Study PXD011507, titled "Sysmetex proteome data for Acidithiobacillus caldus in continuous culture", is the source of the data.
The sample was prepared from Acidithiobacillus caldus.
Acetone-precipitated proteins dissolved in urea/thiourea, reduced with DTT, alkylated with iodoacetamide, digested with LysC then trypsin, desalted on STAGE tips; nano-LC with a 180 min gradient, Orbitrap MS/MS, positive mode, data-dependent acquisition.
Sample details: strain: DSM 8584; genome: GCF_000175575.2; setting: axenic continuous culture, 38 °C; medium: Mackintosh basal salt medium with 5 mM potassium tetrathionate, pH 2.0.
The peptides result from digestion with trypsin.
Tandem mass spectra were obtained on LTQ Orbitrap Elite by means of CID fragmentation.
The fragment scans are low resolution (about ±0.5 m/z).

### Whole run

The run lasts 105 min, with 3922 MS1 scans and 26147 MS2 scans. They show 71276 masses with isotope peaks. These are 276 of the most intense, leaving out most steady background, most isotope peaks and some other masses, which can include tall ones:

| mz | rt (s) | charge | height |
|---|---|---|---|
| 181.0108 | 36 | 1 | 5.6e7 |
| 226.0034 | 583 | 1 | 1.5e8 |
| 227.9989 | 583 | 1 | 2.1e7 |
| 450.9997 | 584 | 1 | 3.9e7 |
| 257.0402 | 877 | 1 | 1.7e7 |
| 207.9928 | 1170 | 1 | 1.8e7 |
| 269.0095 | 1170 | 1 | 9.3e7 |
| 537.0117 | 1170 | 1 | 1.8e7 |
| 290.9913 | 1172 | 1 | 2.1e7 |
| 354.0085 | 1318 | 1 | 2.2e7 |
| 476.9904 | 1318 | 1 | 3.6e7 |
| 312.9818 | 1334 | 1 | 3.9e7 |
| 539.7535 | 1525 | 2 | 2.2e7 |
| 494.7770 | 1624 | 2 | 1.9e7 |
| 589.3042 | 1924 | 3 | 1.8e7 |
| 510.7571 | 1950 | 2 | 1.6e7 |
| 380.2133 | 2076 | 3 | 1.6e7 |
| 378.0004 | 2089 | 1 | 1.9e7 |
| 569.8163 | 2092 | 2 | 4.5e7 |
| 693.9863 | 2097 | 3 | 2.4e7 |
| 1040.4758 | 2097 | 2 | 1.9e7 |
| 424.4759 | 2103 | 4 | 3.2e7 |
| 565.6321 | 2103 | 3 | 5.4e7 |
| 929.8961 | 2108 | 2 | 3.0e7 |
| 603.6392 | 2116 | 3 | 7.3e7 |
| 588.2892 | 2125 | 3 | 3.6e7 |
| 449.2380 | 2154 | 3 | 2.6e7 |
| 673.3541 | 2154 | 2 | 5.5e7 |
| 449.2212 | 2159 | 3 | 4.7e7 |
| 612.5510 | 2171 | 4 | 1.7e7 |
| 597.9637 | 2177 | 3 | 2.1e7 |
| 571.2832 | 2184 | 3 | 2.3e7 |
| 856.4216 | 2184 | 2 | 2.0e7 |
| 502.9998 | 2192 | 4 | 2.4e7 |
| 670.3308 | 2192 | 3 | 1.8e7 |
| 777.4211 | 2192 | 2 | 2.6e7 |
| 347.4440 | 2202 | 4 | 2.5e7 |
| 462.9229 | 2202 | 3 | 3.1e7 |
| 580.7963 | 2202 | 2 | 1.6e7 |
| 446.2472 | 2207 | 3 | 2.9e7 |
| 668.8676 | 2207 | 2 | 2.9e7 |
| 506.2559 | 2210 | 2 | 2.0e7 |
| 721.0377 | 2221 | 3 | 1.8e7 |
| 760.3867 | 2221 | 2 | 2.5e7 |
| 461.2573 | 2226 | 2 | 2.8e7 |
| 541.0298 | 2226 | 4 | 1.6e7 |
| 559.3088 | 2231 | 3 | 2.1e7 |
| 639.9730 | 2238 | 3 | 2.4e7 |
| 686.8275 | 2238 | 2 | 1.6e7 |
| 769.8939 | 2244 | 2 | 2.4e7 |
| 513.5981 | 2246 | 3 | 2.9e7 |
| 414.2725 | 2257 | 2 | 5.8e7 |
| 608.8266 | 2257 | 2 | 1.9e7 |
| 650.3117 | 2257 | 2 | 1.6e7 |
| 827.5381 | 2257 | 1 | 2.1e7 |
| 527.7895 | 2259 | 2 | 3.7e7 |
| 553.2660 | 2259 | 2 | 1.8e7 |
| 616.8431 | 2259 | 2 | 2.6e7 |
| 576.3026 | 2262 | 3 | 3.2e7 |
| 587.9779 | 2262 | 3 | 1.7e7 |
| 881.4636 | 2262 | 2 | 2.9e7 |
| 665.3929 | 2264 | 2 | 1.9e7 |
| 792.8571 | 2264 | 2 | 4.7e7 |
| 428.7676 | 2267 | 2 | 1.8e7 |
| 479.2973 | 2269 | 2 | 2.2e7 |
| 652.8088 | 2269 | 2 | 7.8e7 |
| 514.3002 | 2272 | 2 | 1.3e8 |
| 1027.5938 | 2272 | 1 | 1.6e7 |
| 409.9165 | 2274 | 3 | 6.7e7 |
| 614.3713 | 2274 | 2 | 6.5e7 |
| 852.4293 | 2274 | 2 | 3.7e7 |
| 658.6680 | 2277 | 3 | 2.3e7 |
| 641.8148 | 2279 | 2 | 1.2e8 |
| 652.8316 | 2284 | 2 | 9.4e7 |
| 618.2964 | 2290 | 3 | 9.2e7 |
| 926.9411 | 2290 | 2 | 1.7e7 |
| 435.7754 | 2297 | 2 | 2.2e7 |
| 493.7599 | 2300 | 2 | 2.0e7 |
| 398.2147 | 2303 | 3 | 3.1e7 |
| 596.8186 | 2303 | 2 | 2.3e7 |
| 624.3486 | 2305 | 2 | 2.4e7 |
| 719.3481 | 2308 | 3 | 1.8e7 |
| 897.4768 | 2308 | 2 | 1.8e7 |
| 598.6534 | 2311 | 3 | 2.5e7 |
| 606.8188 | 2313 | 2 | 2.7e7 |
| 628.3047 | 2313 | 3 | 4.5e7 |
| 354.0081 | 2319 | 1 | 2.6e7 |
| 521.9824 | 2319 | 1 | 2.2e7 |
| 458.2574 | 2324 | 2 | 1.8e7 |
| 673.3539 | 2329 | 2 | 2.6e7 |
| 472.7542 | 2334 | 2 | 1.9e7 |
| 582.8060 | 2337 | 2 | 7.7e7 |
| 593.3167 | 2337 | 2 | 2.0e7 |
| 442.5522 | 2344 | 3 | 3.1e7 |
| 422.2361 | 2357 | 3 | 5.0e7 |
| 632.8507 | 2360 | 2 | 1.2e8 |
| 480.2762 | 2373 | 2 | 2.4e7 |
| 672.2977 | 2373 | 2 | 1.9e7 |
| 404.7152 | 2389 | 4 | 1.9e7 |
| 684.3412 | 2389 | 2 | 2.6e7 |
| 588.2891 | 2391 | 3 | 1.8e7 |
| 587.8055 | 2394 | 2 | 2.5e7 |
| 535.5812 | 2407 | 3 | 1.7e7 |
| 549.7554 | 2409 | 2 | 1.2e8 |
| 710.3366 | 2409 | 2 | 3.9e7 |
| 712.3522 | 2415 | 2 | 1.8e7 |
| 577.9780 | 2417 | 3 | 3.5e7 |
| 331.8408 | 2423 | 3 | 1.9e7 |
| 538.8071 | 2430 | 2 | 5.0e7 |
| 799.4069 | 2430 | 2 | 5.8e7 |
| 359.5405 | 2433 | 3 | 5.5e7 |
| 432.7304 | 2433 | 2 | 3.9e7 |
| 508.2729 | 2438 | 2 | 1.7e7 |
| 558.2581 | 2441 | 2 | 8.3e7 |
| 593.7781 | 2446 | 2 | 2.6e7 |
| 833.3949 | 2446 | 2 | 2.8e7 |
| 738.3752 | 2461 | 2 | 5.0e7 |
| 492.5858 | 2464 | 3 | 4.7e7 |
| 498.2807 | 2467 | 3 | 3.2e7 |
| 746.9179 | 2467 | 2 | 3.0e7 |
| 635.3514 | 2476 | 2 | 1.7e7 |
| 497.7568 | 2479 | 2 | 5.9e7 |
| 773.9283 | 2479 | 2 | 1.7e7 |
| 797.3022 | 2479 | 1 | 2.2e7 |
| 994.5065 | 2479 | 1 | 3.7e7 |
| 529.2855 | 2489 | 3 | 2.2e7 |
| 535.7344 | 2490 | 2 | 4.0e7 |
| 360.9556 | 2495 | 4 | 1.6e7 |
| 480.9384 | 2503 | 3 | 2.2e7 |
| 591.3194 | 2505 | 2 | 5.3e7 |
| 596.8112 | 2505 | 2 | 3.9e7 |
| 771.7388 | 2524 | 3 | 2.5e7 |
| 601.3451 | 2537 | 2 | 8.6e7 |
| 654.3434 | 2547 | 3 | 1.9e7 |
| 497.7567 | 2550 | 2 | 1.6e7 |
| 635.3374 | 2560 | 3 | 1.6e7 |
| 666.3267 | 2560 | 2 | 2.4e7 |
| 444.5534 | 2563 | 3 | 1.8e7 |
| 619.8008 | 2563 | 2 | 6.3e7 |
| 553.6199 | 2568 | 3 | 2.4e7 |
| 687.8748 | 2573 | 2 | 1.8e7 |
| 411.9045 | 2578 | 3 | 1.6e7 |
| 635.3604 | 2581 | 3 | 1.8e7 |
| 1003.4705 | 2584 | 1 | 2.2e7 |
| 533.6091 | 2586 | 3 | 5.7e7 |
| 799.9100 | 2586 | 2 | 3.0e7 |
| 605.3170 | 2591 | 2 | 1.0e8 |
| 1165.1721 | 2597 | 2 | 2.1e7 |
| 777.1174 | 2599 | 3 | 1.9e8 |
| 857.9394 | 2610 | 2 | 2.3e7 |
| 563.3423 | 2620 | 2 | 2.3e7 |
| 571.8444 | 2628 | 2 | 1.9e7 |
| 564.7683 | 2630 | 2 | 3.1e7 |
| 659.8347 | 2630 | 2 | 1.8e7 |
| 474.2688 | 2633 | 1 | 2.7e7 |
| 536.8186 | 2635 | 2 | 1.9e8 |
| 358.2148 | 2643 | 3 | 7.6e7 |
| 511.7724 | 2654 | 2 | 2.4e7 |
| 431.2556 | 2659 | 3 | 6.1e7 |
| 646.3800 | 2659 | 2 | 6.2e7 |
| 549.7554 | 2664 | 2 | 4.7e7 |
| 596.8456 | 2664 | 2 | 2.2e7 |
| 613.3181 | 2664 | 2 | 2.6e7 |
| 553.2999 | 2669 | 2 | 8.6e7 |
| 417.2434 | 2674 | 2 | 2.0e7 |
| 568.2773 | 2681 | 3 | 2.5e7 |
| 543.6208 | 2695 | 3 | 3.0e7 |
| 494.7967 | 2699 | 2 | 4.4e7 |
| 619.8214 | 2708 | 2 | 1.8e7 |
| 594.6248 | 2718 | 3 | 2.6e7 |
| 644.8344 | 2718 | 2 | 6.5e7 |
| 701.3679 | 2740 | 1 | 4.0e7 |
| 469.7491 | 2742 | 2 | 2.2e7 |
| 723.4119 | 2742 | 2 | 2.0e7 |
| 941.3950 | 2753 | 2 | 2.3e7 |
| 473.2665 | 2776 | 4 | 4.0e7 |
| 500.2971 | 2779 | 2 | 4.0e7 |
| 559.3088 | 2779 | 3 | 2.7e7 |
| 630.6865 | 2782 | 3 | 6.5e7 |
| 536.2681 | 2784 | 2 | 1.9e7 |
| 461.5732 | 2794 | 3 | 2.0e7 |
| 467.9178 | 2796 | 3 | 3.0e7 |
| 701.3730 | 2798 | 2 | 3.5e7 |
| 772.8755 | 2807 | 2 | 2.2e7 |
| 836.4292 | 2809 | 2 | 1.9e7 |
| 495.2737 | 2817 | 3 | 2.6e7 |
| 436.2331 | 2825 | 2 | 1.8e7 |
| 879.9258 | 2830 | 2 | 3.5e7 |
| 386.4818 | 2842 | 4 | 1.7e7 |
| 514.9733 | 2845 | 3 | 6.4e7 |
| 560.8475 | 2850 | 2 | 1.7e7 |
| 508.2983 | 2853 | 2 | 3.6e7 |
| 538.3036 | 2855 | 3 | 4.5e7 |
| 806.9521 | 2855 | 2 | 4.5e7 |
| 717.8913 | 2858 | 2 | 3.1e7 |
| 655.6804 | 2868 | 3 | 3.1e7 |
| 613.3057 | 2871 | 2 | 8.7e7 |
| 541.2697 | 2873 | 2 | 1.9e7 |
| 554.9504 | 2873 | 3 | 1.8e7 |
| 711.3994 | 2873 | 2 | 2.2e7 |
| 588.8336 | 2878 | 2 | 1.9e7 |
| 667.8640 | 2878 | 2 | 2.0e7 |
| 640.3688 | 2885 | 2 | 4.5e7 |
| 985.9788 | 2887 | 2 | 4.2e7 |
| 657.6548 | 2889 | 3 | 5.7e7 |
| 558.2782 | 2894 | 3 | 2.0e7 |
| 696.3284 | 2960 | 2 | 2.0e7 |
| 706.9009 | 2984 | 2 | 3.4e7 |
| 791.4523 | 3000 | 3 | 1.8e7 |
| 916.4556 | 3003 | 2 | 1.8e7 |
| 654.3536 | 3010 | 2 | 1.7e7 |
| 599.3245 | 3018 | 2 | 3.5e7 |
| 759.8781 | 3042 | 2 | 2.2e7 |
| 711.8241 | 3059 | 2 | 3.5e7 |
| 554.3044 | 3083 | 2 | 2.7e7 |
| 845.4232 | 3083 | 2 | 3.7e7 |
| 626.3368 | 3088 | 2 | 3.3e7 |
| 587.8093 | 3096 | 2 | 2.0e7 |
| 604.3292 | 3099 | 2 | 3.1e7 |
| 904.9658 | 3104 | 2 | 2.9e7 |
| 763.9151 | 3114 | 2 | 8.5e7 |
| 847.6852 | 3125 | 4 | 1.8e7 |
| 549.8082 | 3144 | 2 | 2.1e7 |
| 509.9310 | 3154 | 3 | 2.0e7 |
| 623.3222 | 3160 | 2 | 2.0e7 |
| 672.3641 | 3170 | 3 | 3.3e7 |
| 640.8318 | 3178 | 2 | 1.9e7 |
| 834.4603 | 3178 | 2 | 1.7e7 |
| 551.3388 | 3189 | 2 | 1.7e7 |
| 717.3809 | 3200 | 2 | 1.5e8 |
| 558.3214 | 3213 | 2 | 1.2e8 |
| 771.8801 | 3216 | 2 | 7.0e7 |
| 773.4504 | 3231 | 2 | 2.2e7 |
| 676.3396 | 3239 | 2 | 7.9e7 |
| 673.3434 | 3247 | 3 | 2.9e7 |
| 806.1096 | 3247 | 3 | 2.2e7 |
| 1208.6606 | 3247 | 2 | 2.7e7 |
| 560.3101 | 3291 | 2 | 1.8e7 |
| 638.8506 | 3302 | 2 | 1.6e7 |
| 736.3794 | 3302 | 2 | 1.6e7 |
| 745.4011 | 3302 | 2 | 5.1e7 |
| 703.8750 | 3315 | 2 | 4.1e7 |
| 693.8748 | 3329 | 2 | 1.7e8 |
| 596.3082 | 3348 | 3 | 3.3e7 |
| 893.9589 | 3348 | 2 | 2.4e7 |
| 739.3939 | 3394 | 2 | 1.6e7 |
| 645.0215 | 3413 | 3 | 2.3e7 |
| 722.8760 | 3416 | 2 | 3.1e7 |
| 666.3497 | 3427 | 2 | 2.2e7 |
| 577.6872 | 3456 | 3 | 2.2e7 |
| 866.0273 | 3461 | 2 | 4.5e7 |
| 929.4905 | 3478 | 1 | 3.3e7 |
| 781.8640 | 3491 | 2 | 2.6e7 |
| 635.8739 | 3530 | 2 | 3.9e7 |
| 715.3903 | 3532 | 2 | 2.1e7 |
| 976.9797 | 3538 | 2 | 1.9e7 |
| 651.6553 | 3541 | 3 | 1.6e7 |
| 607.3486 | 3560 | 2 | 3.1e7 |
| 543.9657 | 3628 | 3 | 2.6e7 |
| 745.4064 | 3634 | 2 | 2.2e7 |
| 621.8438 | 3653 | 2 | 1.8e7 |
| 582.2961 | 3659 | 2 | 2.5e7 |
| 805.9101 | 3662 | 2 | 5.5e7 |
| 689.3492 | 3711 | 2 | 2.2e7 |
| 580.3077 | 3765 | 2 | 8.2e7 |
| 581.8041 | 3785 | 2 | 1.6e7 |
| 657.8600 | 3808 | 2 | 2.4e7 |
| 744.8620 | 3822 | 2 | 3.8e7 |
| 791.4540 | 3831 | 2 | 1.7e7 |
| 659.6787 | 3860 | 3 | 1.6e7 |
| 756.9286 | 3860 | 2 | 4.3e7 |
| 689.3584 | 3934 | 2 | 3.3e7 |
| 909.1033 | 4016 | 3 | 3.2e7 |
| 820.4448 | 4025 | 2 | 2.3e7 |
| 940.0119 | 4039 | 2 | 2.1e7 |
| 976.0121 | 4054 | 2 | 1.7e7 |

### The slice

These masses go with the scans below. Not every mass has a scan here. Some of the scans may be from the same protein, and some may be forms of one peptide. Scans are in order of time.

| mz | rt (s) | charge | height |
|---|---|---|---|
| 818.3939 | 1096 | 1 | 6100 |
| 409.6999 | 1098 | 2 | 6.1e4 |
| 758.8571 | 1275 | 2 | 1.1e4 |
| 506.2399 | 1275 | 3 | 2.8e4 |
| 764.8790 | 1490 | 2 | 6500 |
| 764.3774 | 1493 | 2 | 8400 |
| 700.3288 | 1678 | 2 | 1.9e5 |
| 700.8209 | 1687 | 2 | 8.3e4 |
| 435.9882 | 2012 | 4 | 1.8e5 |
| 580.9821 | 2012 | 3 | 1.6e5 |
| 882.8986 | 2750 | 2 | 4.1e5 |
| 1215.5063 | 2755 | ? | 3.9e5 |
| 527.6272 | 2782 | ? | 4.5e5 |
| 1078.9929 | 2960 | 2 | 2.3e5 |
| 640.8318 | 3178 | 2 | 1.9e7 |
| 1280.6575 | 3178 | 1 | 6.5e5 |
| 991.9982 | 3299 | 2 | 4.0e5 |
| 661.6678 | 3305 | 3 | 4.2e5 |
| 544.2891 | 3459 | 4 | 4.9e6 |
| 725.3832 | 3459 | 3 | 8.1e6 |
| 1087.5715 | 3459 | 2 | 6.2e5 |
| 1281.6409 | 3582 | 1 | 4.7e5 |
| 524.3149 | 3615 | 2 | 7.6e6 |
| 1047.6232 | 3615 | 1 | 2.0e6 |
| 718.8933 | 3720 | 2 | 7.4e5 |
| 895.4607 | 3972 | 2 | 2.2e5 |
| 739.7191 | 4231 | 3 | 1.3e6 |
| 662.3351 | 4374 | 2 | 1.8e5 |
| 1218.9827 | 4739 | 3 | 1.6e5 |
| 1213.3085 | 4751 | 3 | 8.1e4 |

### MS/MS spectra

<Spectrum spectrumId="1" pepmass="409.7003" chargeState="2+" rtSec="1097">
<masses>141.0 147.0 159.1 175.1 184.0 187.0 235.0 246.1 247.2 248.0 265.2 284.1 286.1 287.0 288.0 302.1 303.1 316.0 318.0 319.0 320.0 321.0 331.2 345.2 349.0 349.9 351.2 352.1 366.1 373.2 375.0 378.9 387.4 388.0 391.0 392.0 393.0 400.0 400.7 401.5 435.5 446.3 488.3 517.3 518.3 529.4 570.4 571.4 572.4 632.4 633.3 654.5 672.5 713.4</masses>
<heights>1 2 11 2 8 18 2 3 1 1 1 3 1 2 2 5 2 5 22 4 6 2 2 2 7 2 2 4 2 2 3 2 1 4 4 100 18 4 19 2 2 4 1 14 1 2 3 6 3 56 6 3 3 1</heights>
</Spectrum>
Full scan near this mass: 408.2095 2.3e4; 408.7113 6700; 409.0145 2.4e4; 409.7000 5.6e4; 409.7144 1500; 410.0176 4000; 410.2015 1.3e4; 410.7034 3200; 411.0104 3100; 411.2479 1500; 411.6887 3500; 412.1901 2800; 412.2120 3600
Possible peptides:
1. DADADAIK (almost certain, 99%)
From: Cytochrome C biogenesis protein (BAE27_14850, A0A1E7YIX7)
Annotated peaks:
mz,ion
632.4,y6
400.7,precursor-H2O 2+
187.0,b2
517.3,y5
159.1,a2
633.3,y6 iso1
302.1,b3
446.3,y4
284.1,b3-H2O
373.2,b4
147.0,y1
345.2,a4
518.3,y5 iso1

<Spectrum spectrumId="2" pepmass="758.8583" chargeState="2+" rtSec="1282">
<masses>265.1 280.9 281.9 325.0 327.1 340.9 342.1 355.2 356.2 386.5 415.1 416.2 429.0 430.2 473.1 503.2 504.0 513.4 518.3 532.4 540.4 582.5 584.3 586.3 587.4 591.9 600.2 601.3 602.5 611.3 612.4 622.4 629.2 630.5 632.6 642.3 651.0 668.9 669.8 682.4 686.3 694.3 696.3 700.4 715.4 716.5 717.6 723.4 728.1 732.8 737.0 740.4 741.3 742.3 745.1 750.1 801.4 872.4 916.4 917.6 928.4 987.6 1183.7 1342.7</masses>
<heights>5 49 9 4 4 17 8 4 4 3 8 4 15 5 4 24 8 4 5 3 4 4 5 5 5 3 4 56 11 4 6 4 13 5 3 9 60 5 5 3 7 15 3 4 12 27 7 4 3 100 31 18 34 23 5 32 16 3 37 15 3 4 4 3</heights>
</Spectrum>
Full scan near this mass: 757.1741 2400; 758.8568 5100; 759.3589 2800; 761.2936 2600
Possible peptides:
1. SETPRDDDAQQVR (almost certain, 99%)
From: Phytochrome sensor protein (BAE27_13895, A0A1E7YJE2)
Annotated peaks:
mz,ion
651.0,y11 2+
601.3,y5
916.4,b8
750.1,precursor-H2O 2+
716.5,y6
801.4,b7
917.6,b8 iso1
715.4,y12 2+
602.5,y5 iso1
415.1,b4
717.6,y6 iso1
686.3,b6
584.3,y5-NH3
513.4,y4-NH3
1342.7,b12
928.4,y8-H2O

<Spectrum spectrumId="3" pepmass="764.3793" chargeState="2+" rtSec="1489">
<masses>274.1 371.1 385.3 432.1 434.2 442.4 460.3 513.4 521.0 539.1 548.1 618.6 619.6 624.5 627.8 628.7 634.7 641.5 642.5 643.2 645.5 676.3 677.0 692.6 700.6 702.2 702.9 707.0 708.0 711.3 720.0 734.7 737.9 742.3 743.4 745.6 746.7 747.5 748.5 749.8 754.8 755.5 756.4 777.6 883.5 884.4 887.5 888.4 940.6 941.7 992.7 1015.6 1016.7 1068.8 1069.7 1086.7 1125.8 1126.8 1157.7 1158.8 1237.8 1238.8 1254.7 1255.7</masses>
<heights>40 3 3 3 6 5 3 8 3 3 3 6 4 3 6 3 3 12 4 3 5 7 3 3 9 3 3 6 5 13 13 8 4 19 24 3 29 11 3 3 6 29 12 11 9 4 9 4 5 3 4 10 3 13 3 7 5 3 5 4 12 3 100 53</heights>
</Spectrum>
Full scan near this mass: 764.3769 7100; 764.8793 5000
Possible peptides:
1. KEIAAQQNGQGEPSA (almost certain, 99%)
From: Thioredoxin (BAE27_10445, A0A1E7YL84)
Annotated peaks:
mz,ion
1254.7,b12
1255.7,b12 iso1
274.1,y3
755.5,precursor-H2O 2+
742.3,y8-NH3
1068.8,b10
720.0,b14 2+
641.5,b6
1015.6,y10
883.5,b8
887.5,y9
513.4,b5
1086.7,y11
1157.7,y12
1125.8,b11
940.6,b9
645.5,y7
642.5,b6 iso1
888.4,y9 iso1
1158.8,y12 iso1
884.4,b8 iso1
1016.7,y10 iso1
1069.7,b10 iso1
624.5,b6-NH3
1126.8,b11 iso1
460.3,y5
941.7,b9 iso1
385.3,y4-H2O

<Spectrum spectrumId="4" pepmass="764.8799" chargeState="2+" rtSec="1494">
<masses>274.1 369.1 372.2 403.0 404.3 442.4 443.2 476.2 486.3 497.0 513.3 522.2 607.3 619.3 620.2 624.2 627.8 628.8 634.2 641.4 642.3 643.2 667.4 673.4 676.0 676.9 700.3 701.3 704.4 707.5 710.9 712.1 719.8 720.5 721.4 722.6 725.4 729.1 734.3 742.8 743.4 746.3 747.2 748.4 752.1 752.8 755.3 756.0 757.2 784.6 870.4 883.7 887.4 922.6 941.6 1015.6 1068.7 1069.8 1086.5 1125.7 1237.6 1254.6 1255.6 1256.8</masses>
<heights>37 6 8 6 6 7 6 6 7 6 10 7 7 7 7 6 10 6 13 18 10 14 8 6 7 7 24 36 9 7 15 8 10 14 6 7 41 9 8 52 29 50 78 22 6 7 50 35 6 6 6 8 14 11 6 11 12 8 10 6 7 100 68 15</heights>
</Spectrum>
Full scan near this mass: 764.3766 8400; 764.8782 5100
Possible peptides:
1. KEIAAQQNGQGEPSA via the M+1 peak (almost certain, 99%)
From: Thioredoxin (BAE27_10445, A0A1E7YL84)
Annotated peaks:
mz,ion
1254.6,b12
1255.6,b12 iso1
755.3,precursor-H2O 2+
274.1,y3
641.4,b6
887.4,y9
1068.7,b10
922.6,b9-H2O
1015.6,y10
627.8,b12 2+
513.3,b5
1086.5,y11
719.8,b14 2+
642.3,b6 iso1
1069.8,b10 iso1
1237.6,b12-NH3
403.0,y4
870.4,y9-NH3
1125.7,b11

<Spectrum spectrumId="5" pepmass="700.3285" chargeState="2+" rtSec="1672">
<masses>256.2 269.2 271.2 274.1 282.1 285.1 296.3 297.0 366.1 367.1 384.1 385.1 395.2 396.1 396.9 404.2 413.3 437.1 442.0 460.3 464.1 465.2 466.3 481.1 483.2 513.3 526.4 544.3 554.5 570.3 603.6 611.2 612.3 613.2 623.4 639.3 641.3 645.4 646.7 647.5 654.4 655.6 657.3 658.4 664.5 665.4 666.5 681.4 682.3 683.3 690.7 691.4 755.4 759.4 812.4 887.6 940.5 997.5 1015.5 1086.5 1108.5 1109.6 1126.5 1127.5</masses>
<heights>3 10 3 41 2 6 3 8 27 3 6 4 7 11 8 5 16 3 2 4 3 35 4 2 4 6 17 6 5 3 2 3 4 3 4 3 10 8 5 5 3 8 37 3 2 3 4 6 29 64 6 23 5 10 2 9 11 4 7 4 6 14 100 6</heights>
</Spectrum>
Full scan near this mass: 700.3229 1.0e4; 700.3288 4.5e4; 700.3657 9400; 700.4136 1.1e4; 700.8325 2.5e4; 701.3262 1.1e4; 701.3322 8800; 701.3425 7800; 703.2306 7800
Against scan 3, this peptide measures about 128.10 Da lighter. Recurring here: scan 3's y3, y5, y7, y9, y10 and y11. Shifted by that mass: scan 3's b6 to 513.3 (b5 here), b8 to 755.4 (b7 here), b9 to 812.4 (b8 here), b10 to 940.5 (b9 here), b12 to 1126.5 (b11 here).
Possible peptides:
1. EIAAQQNGQGEPSA (almost certain, 99%)
From: Thioredoxin (BAE27_10445, A0A1E7YL84)
Annotated peaks:
mz,ion
1126.5,b11
274.1,y3
691.4,precursor-H2O 2+
1109.6,b11-NH3
940.5,b9
641.3,b6
759.4,y8
887.6,y9
645.4,y7
1015.5,y10
1127.5,b11 iso1
513.3,b5
1108.5,b11-H2O
755.4,b7
1086.5,y11
460.3,y5
623.4,b6-H2O
570.3,y6-H2O
296.3,b3-H2O
256.2,y3-H2O
812.4,b8

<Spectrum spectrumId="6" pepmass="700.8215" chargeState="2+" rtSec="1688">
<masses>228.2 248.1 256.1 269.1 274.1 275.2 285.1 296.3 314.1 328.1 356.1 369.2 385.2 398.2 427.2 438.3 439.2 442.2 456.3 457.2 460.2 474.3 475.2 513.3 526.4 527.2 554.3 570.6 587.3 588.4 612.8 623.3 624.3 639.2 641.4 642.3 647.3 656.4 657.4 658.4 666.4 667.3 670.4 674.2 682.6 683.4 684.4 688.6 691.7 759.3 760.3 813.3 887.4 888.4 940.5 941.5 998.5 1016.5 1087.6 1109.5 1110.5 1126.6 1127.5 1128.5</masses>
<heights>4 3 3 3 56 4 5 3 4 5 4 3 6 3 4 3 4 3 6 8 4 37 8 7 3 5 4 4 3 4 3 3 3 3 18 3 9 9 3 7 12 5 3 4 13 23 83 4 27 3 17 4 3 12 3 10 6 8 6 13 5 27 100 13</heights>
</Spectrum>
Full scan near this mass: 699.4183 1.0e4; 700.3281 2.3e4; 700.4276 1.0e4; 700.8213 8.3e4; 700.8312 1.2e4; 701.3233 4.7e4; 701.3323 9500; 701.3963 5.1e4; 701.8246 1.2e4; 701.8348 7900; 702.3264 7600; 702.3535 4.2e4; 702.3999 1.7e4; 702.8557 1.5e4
Relative to scan 5, this peptide measures about 0.99 Da heavier. Recurring here: scan 5's b5, b6, y3 and y5.
Possible peptides:
1. EIAAQQN[+0.9840]GQGEPSA (highly likely, 95%)
From: Thioredoxin (BAE27_10445, A0A1E7YL84)
Annotated peaks:
mz,ion
1127.5,b11
274.1,y3
691.7,precursor-H2O 2+
641.4,b6
760.3,y8
1128.5,b11 iso1
1109.5,b11-H2O
888.4,y9
941.5,b9
1016.5,y10
513.3,b5
1087.6,y11
460.2,y5
813.3,b8
588.4,y6
314.1,b3
623.3,b6-H2O
256.1,y3-H2O
296.3,b3-H2O
642.3,b6 iso1
442.2,y5-H2O

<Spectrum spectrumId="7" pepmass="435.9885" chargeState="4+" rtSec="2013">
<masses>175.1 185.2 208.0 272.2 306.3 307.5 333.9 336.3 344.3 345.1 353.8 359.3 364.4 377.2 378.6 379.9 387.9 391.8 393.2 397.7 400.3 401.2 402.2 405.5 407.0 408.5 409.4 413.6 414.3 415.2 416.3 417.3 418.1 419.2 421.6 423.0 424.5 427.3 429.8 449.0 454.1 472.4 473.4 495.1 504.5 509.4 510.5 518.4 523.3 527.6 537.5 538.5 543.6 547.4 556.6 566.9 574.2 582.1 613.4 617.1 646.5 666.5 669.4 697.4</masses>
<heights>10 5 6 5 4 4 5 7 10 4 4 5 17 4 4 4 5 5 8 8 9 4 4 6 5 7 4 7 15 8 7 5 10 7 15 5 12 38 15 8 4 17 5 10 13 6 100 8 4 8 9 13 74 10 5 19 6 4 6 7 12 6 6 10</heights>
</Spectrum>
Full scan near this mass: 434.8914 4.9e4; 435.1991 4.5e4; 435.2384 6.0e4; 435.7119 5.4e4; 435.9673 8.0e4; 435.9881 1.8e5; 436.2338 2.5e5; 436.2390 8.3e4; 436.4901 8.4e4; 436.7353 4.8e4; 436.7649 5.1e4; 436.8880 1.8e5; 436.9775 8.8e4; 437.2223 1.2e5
Possible peptides:
1. LVRPEASDGELREAAK (almost certain, 99%)
From: Thiol reductant ABC exporter subunit CydD (BAE27_02870, A0A1E7YPY9)
Annotated peaks:
mz,ion
510.5,y14 3+
543.6,y15 3+
538.5,y10 2+
344.3,y6 2+
495.1,y9 2+
418.1,y4
400.3,y4-H2O
666.5,b6

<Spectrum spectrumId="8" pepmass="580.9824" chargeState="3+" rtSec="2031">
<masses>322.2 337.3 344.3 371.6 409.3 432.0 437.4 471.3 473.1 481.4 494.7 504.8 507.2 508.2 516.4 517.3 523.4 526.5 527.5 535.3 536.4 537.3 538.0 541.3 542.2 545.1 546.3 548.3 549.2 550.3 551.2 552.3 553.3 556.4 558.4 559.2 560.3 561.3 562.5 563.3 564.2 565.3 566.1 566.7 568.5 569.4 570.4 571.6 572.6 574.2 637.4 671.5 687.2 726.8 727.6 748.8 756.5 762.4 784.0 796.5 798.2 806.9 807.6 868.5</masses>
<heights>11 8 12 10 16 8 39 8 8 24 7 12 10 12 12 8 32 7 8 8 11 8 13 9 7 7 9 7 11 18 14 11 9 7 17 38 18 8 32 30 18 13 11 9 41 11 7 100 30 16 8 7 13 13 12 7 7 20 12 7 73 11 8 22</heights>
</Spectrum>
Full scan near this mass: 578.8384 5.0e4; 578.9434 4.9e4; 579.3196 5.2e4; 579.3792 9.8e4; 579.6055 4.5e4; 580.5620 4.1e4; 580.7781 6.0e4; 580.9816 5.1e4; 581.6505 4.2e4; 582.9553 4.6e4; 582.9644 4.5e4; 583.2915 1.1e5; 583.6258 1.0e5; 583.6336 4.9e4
Possible peptides:
1. LVRPEASDGELREAAK (almost certain, 99%)
From: Thiol reductant ABC exporter subunit CydD (BAE27_02870, A0A1E7YPY9)
Annotated peaks:
mz,ion
798.2,b15 2+
437.4,y8 2+
868.5,b8
762.4,b14 2+
574.2,y5
687.2,y6 or y13 2+
726.8,b13 2+
556.4,y5-H2O
494.7,y9 2+

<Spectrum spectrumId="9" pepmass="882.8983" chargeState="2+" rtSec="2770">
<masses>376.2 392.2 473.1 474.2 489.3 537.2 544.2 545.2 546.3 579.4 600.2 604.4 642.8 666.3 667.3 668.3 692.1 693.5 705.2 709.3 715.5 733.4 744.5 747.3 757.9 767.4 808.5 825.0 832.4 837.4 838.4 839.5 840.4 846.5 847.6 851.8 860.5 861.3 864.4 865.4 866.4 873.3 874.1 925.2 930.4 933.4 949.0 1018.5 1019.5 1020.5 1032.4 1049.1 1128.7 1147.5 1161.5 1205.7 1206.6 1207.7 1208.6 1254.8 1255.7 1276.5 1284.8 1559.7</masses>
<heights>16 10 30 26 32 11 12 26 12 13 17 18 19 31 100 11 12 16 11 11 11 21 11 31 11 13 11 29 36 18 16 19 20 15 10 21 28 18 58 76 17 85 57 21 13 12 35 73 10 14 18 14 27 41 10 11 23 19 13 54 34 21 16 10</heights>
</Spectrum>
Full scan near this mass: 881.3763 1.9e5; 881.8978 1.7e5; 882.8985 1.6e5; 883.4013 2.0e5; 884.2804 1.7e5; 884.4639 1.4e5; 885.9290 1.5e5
Possible peptides:
1. YSETHEWVEDLGSGR (almost certain, 99%)
From: Glycine cleavage system H protein (gcvH, A0A1E7YV92)
Annotated peaks:
mz,ion
1018.5,y9
1147.5,y10
832.4,y8
489.3,y5
747.3,b6
1276.5,b10
733.4,y7
642.8,y11 2+
1032.4,b8
604.4,y6
600.2,b5-H2O
693.5,y12 2+
376.2,y4
767.4,b13 2+
933.4,b7
757.9,y13 2+
1161.5,b9
1019.5,y9 iso1

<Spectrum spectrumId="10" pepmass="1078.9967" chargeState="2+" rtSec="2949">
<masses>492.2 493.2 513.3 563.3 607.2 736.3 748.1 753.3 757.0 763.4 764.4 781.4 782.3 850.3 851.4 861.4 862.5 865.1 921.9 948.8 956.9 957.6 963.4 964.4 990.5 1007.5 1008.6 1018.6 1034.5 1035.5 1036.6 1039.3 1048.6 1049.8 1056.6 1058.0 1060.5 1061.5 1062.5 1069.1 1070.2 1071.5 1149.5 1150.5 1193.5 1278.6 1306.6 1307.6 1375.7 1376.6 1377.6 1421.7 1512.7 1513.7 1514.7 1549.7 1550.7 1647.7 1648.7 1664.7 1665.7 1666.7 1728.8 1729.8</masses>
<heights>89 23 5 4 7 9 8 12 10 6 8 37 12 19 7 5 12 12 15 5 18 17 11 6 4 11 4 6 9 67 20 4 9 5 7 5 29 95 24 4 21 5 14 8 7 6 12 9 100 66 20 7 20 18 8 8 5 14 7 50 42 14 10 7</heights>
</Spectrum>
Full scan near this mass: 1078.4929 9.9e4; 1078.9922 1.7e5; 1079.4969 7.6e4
Possible peptides:
1. NEALSEHPEWLNEDPYGR via the M+1 peak (almost certain, 99%)
From: Glycine cleavage system H protein (gcvH, A0A1E7YV92)
Annotated peaks:
mz,ion
1375.7,y11
492.2,y4
1376.6,y11 iso1
1664.7,b14
1665.7,b14 iso1
781.4,b7
493.2,y4 iso1
1512.7,y12
850.3,y7
1513.7,y12 iso1
956.9,y16 2+
1149.5,y9
1647.7,b14-NH3
1306.6,b11
865.1,y14 2+
753.3,a7
782.3,b7 iso1
1007.5,b9
963.4,y8
757.0,y12 2+
1728.8,y14
736.3,y6
1307.6,b11 iso1
1549.7,b13
764.4,b7-NH3
1150.5,y9 iso1
607.2,y5
1648.7,b14-NH3 iso1
851.4,y7 iso1
1193.5,b10
1729.8,y14 iso1
964.4,y8 iso1
1278.6,y10
763.4,b7-H2O
861.4,b8-NH3
1550.7,b13 iso1
990.5,b9-NH3
1008.6,b9 iso1

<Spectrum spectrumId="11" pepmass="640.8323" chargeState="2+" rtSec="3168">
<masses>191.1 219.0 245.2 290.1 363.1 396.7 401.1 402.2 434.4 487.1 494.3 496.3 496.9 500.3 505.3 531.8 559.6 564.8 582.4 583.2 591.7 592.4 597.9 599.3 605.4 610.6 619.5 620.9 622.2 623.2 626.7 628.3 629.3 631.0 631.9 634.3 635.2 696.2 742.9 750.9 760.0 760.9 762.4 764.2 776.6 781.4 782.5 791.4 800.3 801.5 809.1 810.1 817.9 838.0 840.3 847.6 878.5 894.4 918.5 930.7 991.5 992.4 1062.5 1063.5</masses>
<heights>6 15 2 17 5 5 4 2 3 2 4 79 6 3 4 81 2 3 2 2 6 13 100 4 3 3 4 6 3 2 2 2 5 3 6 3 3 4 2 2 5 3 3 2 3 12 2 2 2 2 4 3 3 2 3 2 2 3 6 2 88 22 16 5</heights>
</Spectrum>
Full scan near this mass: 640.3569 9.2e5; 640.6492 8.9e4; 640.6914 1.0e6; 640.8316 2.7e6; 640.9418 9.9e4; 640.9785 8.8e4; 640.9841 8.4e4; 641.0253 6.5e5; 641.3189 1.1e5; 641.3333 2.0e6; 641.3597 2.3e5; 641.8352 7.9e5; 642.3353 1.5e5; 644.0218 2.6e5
Possible peptides:
1. AFAPIFEAASEK (almost certain, 99%)
From: Thioredoxin (BAE27_10445, A0A1E7YL84)
Annotated peaks:
mz,ion
991.5,y9
531.8,y10 2+
496.3,y9 2+
992.4,y9 iso1
290.1,b3
1062.5,y10
219.0,b2
781.4,y7
191.1,a2
918.5,b9
631.9,precursor-H2O 2+
363.1,y3
629.3,b6-H2O
1063.5,y10 iso1
505.3,y5
634.3,y6
500.3,b5
605.4,y11 2+
894.4,y8
782.5,y7 iso1

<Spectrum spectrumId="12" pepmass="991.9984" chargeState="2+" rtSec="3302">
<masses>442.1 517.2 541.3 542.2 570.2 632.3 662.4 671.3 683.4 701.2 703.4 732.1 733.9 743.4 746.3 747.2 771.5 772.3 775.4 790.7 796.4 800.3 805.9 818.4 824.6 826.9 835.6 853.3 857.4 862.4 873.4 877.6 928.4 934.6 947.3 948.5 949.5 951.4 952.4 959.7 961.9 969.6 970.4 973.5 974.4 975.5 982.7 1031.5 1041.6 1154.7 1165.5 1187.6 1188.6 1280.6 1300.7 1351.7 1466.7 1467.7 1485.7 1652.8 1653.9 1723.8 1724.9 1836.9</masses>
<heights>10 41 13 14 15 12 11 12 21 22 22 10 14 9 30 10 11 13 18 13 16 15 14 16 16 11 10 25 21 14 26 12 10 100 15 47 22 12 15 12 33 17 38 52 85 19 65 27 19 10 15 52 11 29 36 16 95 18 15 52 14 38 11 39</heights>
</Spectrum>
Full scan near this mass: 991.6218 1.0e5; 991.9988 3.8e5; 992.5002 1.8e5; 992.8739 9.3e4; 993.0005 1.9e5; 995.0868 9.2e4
Relative to scan 1, this peptide measures about 1164.60 Da heavier. Recurring here: scan 1's y5 and y6. Moved by the same mass: scan 1's b2 to 1351.7 (b12 here), b3 to 1466.7 (b13 here).
Possible peptides:
1. DYYQILGVGRDADADAIK (almost certain, 99%)
From: Cytochrome C biogenesis protein (BAE27_14850, A0A1E7YIX7)
Annotated peaks:
mz,ion
934.6,y17 2+
1466.7,b13
974.4,y9
982.7,precursor-H2O 2+
1652.8,b15
1187.6,y12
517.2,y5
1836.9,b17
1723.8,b16
1300.7,y13
1280.6,b11
1031.5,y10
853.3,b7 or y16 2+
703.4,y7
683.4,b5
975.5,y9 iso1
1467.7,b13 iso1
796.4,b6
818.4,y8
1351.7,b12
800.3,y8-H2O
952.4,b8
570.2,b4
1165.5,b10
733.9,b13 2+
542.2,a4
1653.9,b15 iso1
862.4,b16 2+
632.3,y6
826.9,b15 2+
1188.6,y12 iso1
771.5,y15 2+
1724.9,b16 iso1
442.1,b3

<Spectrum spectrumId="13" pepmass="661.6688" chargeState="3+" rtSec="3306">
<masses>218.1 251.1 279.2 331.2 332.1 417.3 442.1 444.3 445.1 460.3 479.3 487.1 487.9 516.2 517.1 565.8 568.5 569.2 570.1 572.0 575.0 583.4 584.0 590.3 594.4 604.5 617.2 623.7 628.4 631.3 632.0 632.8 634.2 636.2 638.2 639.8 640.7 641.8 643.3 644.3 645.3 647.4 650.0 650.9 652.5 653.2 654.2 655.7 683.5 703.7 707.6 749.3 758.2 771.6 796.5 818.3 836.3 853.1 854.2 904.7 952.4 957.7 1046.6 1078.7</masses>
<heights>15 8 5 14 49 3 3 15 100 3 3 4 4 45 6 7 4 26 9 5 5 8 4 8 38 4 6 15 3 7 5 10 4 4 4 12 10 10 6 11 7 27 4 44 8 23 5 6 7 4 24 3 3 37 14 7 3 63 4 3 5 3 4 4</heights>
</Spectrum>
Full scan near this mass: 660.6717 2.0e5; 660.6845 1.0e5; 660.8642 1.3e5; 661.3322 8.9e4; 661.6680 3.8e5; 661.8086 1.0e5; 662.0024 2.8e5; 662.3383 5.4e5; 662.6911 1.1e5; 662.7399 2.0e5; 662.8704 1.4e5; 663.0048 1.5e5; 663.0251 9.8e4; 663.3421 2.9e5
Same neutral mass as scan 12, in a different charge state and at about the same time. The peaks in common include that scan's b3, b6, b8, y8 and y15 2+.
Possible peptides:
1. DYYQILGVGRDADADAIK (almost certain, 99%)
From: Cytochrome C biogenesis protein (BAE27_14850, A0A1E7YIX7)
Annotated peaks:
mz,ion
853.1,y16 2+
516.2,y10 2+
650.9,y13 2+
594.4,y12 2+
771.6,y15 2+
569.2,y16 3+
707.6,y14 2+
623.7,y17 3+
796.5,b6
331.2,y3
251.1,a2
583.4,b10 2+
818.3,y8
565.8,y11 2+
279.2,b2
952.4,b8
487.9,y9 2+
442.1,b3

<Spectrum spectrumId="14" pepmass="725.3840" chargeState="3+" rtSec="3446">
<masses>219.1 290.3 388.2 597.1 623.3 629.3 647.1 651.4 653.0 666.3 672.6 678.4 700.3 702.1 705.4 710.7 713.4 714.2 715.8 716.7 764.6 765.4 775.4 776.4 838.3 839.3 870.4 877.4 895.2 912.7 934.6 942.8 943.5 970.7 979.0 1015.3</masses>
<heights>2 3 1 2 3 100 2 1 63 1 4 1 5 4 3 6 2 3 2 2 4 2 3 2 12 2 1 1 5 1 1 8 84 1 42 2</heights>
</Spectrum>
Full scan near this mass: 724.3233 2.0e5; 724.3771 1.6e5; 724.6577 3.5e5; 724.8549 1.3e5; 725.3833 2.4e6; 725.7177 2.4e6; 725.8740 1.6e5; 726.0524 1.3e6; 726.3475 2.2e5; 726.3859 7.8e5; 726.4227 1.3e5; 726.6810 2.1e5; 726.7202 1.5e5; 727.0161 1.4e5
Relative to scan 11, the neutral mass is about 893.48 Da heavier. The peaks in common include scan 11's b2 and b3. Moved by the same mass, divided by the ion's charge: scan 11's y9 2+ to 942.8 (y17 2+ here).
Possible peptides:
1. AFAPIFEAASEKHPDVVFAK (almost certain, 99%)
From: Thioredoxin (BAE27_10445, A0A1E7YL84)
Annotated peaks:
mz,ion
653.0,y18 3+ or b18 3+
979.0,b18 2+ or y18 2+
838.3,y15 2+
942.8,y17 2+
764.6,y14 2+
775.4,y7
290.3,b3
219.1,b2
678.4,y6

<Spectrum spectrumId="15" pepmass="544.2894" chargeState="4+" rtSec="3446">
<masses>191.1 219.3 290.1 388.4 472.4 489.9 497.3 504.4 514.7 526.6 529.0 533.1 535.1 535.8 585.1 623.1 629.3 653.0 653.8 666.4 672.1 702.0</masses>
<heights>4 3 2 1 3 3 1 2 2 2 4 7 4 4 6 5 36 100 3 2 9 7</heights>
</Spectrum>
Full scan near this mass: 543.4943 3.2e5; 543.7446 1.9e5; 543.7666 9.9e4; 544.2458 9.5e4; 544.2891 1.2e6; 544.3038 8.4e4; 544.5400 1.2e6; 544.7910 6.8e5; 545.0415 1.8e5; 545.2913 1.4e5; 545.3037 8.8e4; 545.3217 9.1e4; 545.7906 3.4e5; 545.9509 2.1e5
Possible peptides:
1. AFAPIFEAASEKHPDVVFAK (highly likely, 90%)
From: Thioredoxin (BAE27_10445, A0A1E7YL84)
Annotated peaks:
mz,ion
653.0,y18 3+ or b18 3+
629.3,y11 2+ or y17 3+
702.0,y19 3+
191.1,a2
219.3,b2
290.1,b3

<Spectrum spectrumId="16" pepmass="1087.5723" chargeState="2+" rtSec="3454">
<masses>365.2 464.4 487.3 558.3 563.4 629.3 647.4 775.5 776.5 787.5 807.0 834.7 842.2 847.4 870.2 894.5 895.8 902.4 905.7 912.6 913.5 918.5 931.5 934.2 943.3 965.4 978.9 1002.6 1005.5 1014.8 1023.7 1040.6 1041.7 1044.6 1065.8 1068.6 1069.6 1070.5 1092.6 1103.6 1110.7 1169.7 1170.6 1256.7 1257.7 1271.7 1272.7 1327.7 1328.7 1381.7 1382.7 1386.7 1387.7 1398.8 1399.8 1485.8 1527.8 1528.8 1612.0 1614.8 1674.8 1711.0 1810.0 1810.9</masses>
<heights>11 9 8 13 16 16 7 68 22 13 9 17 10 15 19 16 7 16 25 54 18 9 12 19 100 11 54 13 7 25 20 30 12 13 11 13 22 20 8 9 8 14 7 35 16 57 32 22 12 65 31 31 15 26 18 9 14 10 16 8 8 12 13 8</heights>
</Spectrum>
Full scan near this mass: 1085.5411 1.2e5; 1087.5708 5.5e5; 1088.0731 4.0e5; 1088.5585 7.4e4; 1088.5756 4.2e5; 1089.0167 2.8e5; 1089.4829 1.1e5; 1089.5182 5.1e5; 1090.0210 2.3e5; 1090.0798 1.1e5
Relative to scan 11, this peptide measures about 893.48 Da heavier. Shared peaks include that scan's b9. Shifted by that mass, divided by the ion's charge: that scan's y3 to 1256.7 (y11 here), y5 to 1398.8 (y13 here), y6 to 1527.8 (y14 here), y7 to 1674.8 (y15 here), y9 2+ to 943.3 (y17 2+ here).
Possible peptides:
1. AFAPIFEAASEKHPDVVFAK (almost certain, 99%)
From: Thioredoxin (BAE27_10445, A0A1E7YL84)
Annotated peaks:
mz,ion
943.3,y17 2+
775.5,y7
1381.7,b13-H2O or y13-NH3
912.6,y8
978.9,y18 2+ or b18 2+
1256.7,y11
1040.6,y9
1398.8,y13
905.7,b17 2+
1014.8,b19 2+
1327.7,y12
934.2,y17-H2O 2+
1399.8,b13
913.5,y8 iso1
894.5,y16 2+ or y8-H2O
563.4,y5
629.3,b6-H2O
1257.7,y11 iso1
847.4,b8
1527.8,y14
1169.7,y10
1810.0,b17
1041.7,y9 iso1
1328.7,y12 iso1
365.2,y3
1528.8,y14 iso1
464.4,y4
918.5,b9
1810.9,b17 iso1
1674.8,y15
1170.6,y10 iso1
1005.5,b10
647.4,b6

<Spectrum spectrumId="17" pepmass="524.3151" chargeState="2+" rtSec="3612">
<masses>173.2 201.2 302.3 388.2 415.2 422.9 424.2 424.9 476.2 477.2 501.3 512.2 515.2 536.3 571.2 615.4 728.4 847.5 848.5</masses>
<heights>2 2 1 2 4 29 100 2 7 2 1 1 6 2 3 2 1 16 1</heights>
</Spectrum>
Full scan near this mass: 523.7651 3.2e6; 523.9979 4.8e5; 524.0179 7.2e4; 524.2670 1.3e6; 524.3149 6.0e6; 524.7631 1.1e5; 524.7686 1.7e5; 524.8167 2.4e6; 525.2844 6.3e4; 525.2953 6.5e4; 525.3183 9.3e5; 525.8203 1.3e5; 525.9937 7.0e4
Possible peptides:
1. SIPTLTIFR (highly likely, 90%)
From: Thioredoxin (BAE27_10445, A0A1E7YL84)
Annotated peaks:
mz,ion
424.2,y7 2+
847.5,y7
515.2,precursor-H2O 2+
415.2,y7-H2O 2+
201.2,b2
173.2,a2
536.3,y4
848.5,y7 iso1
512.2,b5

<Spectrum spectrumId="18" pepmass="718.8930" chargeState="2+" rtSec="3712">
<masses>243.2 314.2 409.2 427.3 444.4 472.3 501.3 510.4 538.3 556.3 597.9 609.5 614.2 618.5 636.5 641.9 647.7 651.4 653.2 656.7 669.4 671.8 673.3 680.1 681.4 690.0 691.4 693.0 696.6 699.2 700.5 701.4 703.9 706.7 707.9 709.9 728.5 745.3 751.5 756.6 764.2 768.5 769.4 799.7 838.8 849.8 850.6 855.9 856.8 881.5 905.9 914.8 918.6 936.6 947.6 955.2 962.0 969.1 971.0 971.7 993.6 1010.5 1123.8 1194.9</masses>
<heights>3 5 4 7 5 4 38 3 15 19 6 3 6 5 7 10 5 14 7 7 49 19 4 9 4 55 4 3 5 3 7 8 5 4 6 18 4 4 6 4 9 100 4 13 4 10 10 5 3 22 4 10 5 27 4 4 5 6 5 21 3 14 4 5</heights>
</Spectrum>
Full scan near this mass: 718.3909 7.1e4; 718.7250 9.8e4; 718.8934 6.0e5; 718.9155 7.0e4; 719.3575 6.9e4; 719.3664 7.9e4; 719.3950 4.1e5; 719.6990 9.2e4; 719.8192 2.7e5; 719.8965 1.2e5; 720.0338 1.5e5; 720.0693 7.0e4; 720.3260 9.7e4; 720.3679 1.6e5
Possible peptides:
1. EIALELPGIGPDGR (almost certain, 99%)
From: Cytochrome C biogenesis protein (BAE27_14850, A0A1E7YIX7)
Annotated peaks:
mz,ion
768.5,y8
669.4,b6
501.3,y5
936.6,b9
881.5,y9
556.3,b5
709.9,precursor-H2O 2+
538.3,b5-H2O
651.4,b6-H2O
1010.5,y10
427.3,b4
597.9,y12 2+
918.6,b9-H2O
444.4,y4
314.2,b3
409.2,b4-H2O
769.4,y8 iso1
243.2,b2
993.6,b10

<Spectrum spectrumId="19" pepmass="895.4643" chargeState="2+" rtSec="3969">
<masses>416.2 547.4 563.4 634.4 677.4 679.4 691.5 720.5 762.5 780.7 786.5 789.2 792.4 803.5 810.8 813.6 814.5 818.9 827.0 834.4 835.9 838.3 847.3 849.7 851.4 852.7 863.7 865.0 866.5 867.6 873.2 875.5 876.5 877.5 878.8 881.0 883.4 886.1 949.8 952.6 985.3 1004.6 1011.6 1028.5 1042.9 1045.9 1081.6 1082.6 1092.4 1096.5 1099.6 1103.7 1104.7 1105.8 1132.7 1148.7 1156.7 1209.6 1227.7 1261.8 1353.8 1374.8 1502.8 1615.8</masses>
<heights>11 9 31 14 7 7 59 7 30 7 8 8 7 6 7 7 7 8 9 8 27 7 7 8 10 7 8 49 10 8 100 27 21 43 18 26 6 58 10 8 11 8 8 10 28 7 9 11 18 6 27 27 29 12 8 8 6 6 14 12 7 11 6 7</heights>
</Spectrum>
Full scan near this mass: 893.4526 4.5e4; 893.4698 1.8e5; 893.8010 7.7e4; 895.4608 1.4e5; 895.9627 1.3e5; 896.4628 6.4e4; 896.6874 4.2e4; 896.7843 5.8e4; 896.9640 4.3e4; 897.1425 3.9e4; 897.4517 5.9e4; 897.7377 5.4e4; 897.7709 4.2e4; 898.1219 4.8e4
Possible peptides:
1. VNTDVEQELAGAFQIR (almost certain, 99%)
From: Thioredoxin (BAE27_10445, A0A1E7YL84)
Annotated peaks:
mz,ion
691.5,y6
886.1,precursor-H2O 2+
563.4,y4
762.5,y7
875.5,y8
1099.6,b10
634.4,y5
1227.7,b12
1261.8,y11
1374.8,b13
1082.6,b10-NH3
416.2,y3
1028.5,b9
1081.6,b10-H2O
1011.6,b9-NH3
789.2,y14 2+
1004.6,y9
1132.7,y10
786.5,b7
1615.8,b15
1502.8,b14
1156.7,b11
1209.6,b12-H2O

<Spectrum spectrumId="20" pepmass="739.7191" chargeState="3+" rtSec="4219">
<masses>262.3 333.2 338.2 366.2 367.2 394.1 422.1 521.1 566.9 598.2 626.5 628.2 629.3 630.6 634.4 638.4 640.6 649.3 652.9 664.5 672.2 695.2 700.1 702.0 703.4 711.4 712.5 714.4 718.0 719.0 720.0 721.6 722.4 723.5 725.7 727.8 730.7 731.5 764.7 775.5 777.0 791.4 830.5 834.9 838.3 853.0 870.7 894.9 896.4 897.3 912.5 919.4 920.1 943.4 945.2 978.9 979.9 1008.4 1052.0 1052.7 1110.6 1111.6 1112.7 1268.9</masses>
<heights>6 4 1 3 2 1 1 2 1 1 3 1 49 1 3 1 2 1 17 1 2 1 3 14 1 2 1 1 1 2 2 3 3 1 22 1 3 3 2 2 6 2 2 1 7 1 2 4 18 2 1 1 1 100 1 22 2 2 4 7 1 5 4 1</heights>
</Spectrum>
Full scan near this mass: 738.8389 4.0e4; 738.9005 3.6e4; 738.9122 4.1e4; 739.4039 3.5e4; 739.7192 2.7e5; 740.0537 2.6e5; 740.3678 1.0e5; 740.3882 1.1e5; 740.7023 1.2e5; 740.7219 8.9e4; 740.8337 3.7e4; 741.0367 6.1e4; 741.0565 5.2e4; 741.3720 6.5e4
Compared with scan 14, the neutral mass is about 43.01 Da heavier. The peaks in common include that scan's y14 2+ and y15 2+. Moved by the same mass: scan 14's b2 to 262.3, b3 to 333.2.
Possible peptides:
1. [+43.0058]-AFAPIFEAASEKHPDVVFAK (highly likely, 85%)
2. another sequence or form (less likely, 15%)
From: Thioredoxin (BAE27_10445, A0A1E7YL84)
Annotated peaks:
mz,ion
943.4,y17 2+ or b9-H2O
629.3,y11 2+ or y17 3+
978.9,y18 2+
652.9,y18 3+
702.0,y19 3+
838.3,y15 2+
262.3,b2
1052.0,y19 2+
333.2,b3
700.1,y13 2+
791.4,a7
764.7,y14 2+

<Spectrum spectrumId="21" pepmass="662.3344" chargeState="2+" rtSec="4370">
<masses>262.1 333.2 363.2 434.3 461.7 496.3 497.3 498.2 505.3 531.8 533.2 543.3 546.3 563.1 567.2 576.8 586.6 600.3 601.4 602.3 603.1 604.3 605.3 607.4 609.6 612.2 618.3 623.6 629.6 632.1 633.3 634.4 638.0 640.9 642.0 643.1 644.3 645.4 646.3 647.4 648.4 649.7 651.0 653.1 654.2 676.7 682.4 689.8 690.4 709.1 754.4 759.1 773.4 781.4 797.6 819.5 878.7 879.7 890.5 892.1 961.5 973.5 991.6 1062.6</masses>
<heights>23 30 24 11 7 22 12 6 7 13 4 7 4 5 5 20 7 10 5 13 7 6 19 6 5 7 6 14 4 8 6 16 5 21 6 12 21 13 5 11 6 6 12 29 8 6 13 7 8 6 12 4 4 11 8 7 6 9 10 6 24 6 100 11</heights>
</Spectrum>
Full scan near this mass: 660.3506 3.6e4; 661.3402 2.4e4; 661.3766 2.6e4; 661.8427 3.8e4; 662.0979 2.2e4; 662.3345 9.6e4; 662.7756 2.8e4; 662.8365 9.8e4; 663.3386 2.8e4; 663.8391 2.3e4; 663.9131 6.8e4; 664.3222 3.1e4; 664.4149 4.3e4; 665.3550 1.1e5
Compared with scan 11, this peptide measures about 43.00 Da heavier. Recurring here: scan 11's y5, y6, y7, y9, y9 2+, y10, y10 2+ and y11 2+. Shifted by that mass: that scan's b2 to 262.1, b3 to 333.2, b5 to 543.3, b9 to 961.5.
Possible peptides:
1. [+43.0058]-AFAPIFEAASEK (highly likely, 90%)
From: Thioredoxin (BAE27_10445, A0A1E7YL84)
Annotated peaks:
mz,ion
991.6,y9
333.2,b3
961.5,b9
363.2,y3
262.1,b2
496.3,y9 2+
605.3,y11 2+
634.4,y6
531.8,y10 2+
781.4,y7
1062.6,y10
434.3,y4
890.5,b8
690.4,b6
819.5,b7
543.3,b5
505.3,y5
973.5,y9-H2O

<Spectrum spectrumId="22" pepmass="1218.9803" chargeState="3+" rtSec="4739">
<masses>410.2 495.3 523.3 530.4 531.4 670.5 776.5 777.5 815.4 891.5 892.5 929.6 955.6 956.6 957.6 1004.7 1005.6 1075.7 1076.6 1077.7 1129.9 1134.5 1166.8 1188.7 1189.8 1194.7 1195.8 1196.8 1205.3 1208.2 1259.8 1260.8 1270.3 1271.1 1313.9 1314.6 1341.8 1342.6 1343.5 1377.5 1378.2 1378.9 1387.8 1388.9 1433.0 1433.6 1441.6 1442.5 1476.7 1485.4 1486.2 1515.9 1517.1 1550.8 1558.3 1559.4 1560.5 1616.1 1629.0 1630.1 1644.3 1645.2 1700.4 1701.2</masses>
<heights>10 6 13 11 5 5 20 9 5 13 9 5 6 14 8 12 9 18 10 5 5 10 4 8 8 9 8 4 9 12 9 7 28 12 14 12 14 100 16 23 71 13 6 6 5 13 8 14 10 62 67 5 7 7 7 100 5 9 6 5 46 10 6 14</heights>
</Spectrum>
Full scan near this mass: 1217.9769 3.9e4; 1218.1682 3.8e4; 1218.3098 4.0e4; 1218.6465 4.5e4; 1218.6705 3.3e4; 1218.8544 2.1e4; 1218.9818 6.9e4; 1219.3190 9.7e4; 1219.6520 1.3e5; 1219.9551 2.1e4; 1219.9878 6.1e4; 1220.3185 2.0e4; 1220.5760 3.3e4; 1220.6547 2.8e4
Possible peptides:
1. QQIGIFSQAGSLPASALEEVIQQALALDMDQVRK (highly likely, 90%)
From: Thioredoxin (BAE27_10445, A0A1E7YL84)
Annotated peaks:
mz,ion
1377.5,y26 2+
776.5,y6
1075.7,y9
956.6,b9-NH3
1341.8,y25 2+
891.5,y7
523.3,b5-NH3
1004.7,y8
530.4,y4
1076.6,y9 iso1
410.2,b4-NH3
1134.5,b22 2+
777.5,y6 iso1
1259.8,y11
892.5,y7 iso1
1005.6,y8 iso1
957.6,b9-NH3 iso1
1188.7,y10
1441.6,y27 2+
1558.3,y29 2+
1629.0,y14
1387.8,y12
670.5,b6-NH3
1630.1,y14 iso1
1515.9,y13
531.4,y4 iso1

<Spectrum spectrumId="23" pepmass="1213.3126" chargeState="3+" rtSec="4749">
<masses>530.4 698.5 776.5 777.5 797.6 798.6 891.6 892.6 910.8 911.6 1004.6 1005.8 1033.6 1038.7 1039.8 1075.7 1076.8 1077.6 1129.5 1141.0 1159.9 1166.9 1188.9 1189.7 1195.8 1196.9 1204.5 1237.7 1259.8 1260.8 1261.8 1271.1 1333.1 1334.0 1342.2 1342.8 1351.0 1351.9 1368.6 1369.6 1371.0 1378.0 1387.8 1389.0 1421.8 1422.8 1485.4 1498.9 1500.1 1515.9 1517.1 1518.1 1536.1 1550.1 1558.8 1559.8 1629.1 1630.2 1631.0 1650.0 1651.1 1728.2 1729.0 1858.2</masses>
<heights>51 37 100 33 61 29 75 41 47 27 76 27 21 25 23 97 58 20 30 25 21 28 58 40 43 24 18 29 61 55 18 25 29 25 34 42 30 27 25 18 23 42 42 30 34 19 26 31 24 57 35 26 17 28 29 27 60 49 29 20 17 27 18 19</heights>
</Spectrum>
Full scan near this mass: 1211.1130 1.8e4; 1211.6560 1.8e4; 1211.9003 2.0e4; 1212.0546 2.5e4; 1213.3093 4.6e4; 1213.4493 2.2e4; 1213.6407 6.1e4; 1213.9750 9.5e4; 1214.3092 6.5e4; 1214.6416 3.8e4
Against scan 22, the neutral mass is about 17.00 Da lighter. The peaks in common include scan 22's y9, y10, y11, y12, y13, y14, y25 2+ and y29 2+.
Possible peptides:
1. [-17.0265]-QQIGIFSQAGSLPASALEEVIQQALALDMDQVRK (highly likely, 90%)
From: Thioredoxin (BAE27_10445, A0A1E7YL84)
Annotated peaks:
mz,ion
776.5,y6
1075.7,y9
1004.6,y8
891.6,y7
1259.8,y11
1629.1,y14
1076.8,y9 iso1
1188.9,y10
1515.9,y13
1260.8,y11 iso1
530.4,y4
1630.2,y14 iso1
1387.8,y12
892.6,y7 iso1
1189.7,y10 iso1
1342.2,y25 2+
777.5,y6 iso1
1129.5,y20 2+
1558.8,y29 2+
1204.5,y22-H2O 2+

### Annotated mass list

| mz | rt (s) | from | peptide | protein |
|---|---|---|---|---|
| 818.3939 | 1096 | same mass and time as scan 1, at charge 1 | DADADAIK | Cytochrome C biogenesis protein (A0A1E7YIX7) |
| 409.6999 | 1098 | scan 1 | DADADAIK | Cytochrome C biogenesis protein (A0A1E7YIX7) |
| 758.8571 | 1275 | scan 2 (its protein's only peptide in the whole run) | SETPRDDDAQQVR | Phytochrome sensor protein (A0A1E7YJE2) (rests on one peptide) |
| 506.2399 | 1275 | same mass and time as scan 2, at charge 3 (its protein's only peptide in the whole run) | SETPRDDDAQQVR | Phytochrome sensor protein (A0A1E7YJE2) (rests on one peptide) |
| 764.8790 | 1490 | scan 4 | KEIAAQQNGQGEPSA via the M+1 peak | Thioredoxin (A0A1E7YL84) |
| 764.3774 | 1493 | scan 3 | KEIAAQQNGQGEPSA | Thioredoxin (A0A1E7YL84) |
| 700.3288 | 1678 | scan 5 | EIAAQQNGQGEPSA | Thioredoxin (A0A1E7YL84) |
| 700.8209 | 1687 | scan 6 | EIAAQQN[+0.9840]GQGEPSA | Thioredoxin (A0A1E7YL84) |
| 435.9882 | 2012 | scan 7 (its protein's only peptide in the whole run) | LVRPEASDGELREAAK | Thiol reductant ABC exporter subunit CydD (A0A1E7YPY9) (rests on one peptide) |
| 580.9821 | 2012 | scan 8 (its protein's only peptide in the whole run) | LVRPEASDGELREAAK | Thiol reductant ABC exporter subunit CydD (A0A1E7YPY9) (rests on one peptide) |
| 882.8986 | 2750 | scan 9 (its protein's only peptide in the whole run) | YSETHEWVEDLGSGR | gcvH (rests on one peptide) |
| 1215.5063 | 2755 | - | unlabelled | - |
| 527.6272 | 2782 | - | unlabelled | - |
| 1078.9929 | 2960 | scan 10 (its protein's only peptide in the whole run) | NEALSEHPEWLNEDPYGR via the M+1 peak | gcvH (rests on one peptide) |
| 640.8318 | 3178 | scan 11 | AFAPIFEAASEK | Thioredoxin (A0A1E7YL84) |
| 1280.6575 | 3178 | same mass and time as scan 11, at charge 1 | AFAPIFEAASEK | Thioredoxin (A0A1E7YL84) |
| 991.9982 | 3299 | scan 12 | DYYQILGVGRDADADAIK | Cytochrome C biogenesis protein (A0A1E7YIX7) |
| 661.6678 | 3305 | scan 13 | DYYQILGVGRDADADAIK | Cytochrome C biogenesis protein (A0A1E7YIX7) |
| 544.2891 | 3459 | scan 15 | AFAPIFEAASEKHPDVVFAK | Thioredoxin (A0A1E7YL84) |
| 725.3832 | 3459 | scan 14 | AFAPIFEAASEKHPDVVFAK | Thioredoxin (A0A1E7YL84) |
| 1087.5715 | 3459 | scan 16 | AFAPIFEAASEKHPDVVFAK | Thioredoxin (A0A1E7YL84) |
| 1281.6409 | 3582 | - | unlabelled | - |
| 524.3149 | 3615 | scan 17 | SIPTLTIFR | Thioredoxin (A0A1E7YL84) |
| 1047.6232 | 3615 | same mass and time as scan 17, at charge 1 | SIPTLTIFR | Thioredoxin (A0A1E7YL84) |
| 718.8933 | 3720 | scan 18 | EIALELPGIGPDGR | Cytochrome C biogenesis protein (A0A1E7YIX7) |
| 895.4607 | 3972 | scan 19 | VNTDVEQELAGAFQIR | Thioredoxin (A0A1E7YL84) |
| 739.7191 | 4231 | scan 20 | [+43.0058]-AFAPIFEAASEKHPDVVFAK | Thioredoxin (A0A1E7YL84) |
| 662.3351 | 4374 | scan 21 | [+43.0058]-AFAPIFEAASEK | Thioredoxin (A0A1E7YL84) |
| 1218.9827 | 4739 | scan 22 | QQIGIFSQAGSLPASALEEVIQQALALDMDQVRK | Thioredoxin (A0A1E7YL84) |
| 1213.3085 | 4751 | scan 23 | [-17.0265]-QQIGIFSQAGSLPASALEEVIQQALALDMDQVRK | Thioredoxin (A0A1E7YL84) |

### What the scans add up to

- Scans 1, 12, 13 and 18: 3 peptides of Cytochrome C biogenesis protein (BAE27_14850, A0A1E7YIX7). These scans cover residues 5-22 and 148-161 of its 311 residues.
- Scans 3, 4, 5, 6, 11, 14, 15, 16, 17, 19, 20, 21, 22 and 23: 7 peptides of Thioredoxin (BAE27_10445, A0A1E7YL84). These scans cover residues 35-127 of its 127 residues.
- Scans 9 and 10: 2 peptides of Glycine cleavage system H protein (gcvH, A0A1E7YV92). These scans cover residues 10-24 and 82-99 of its 128 residues.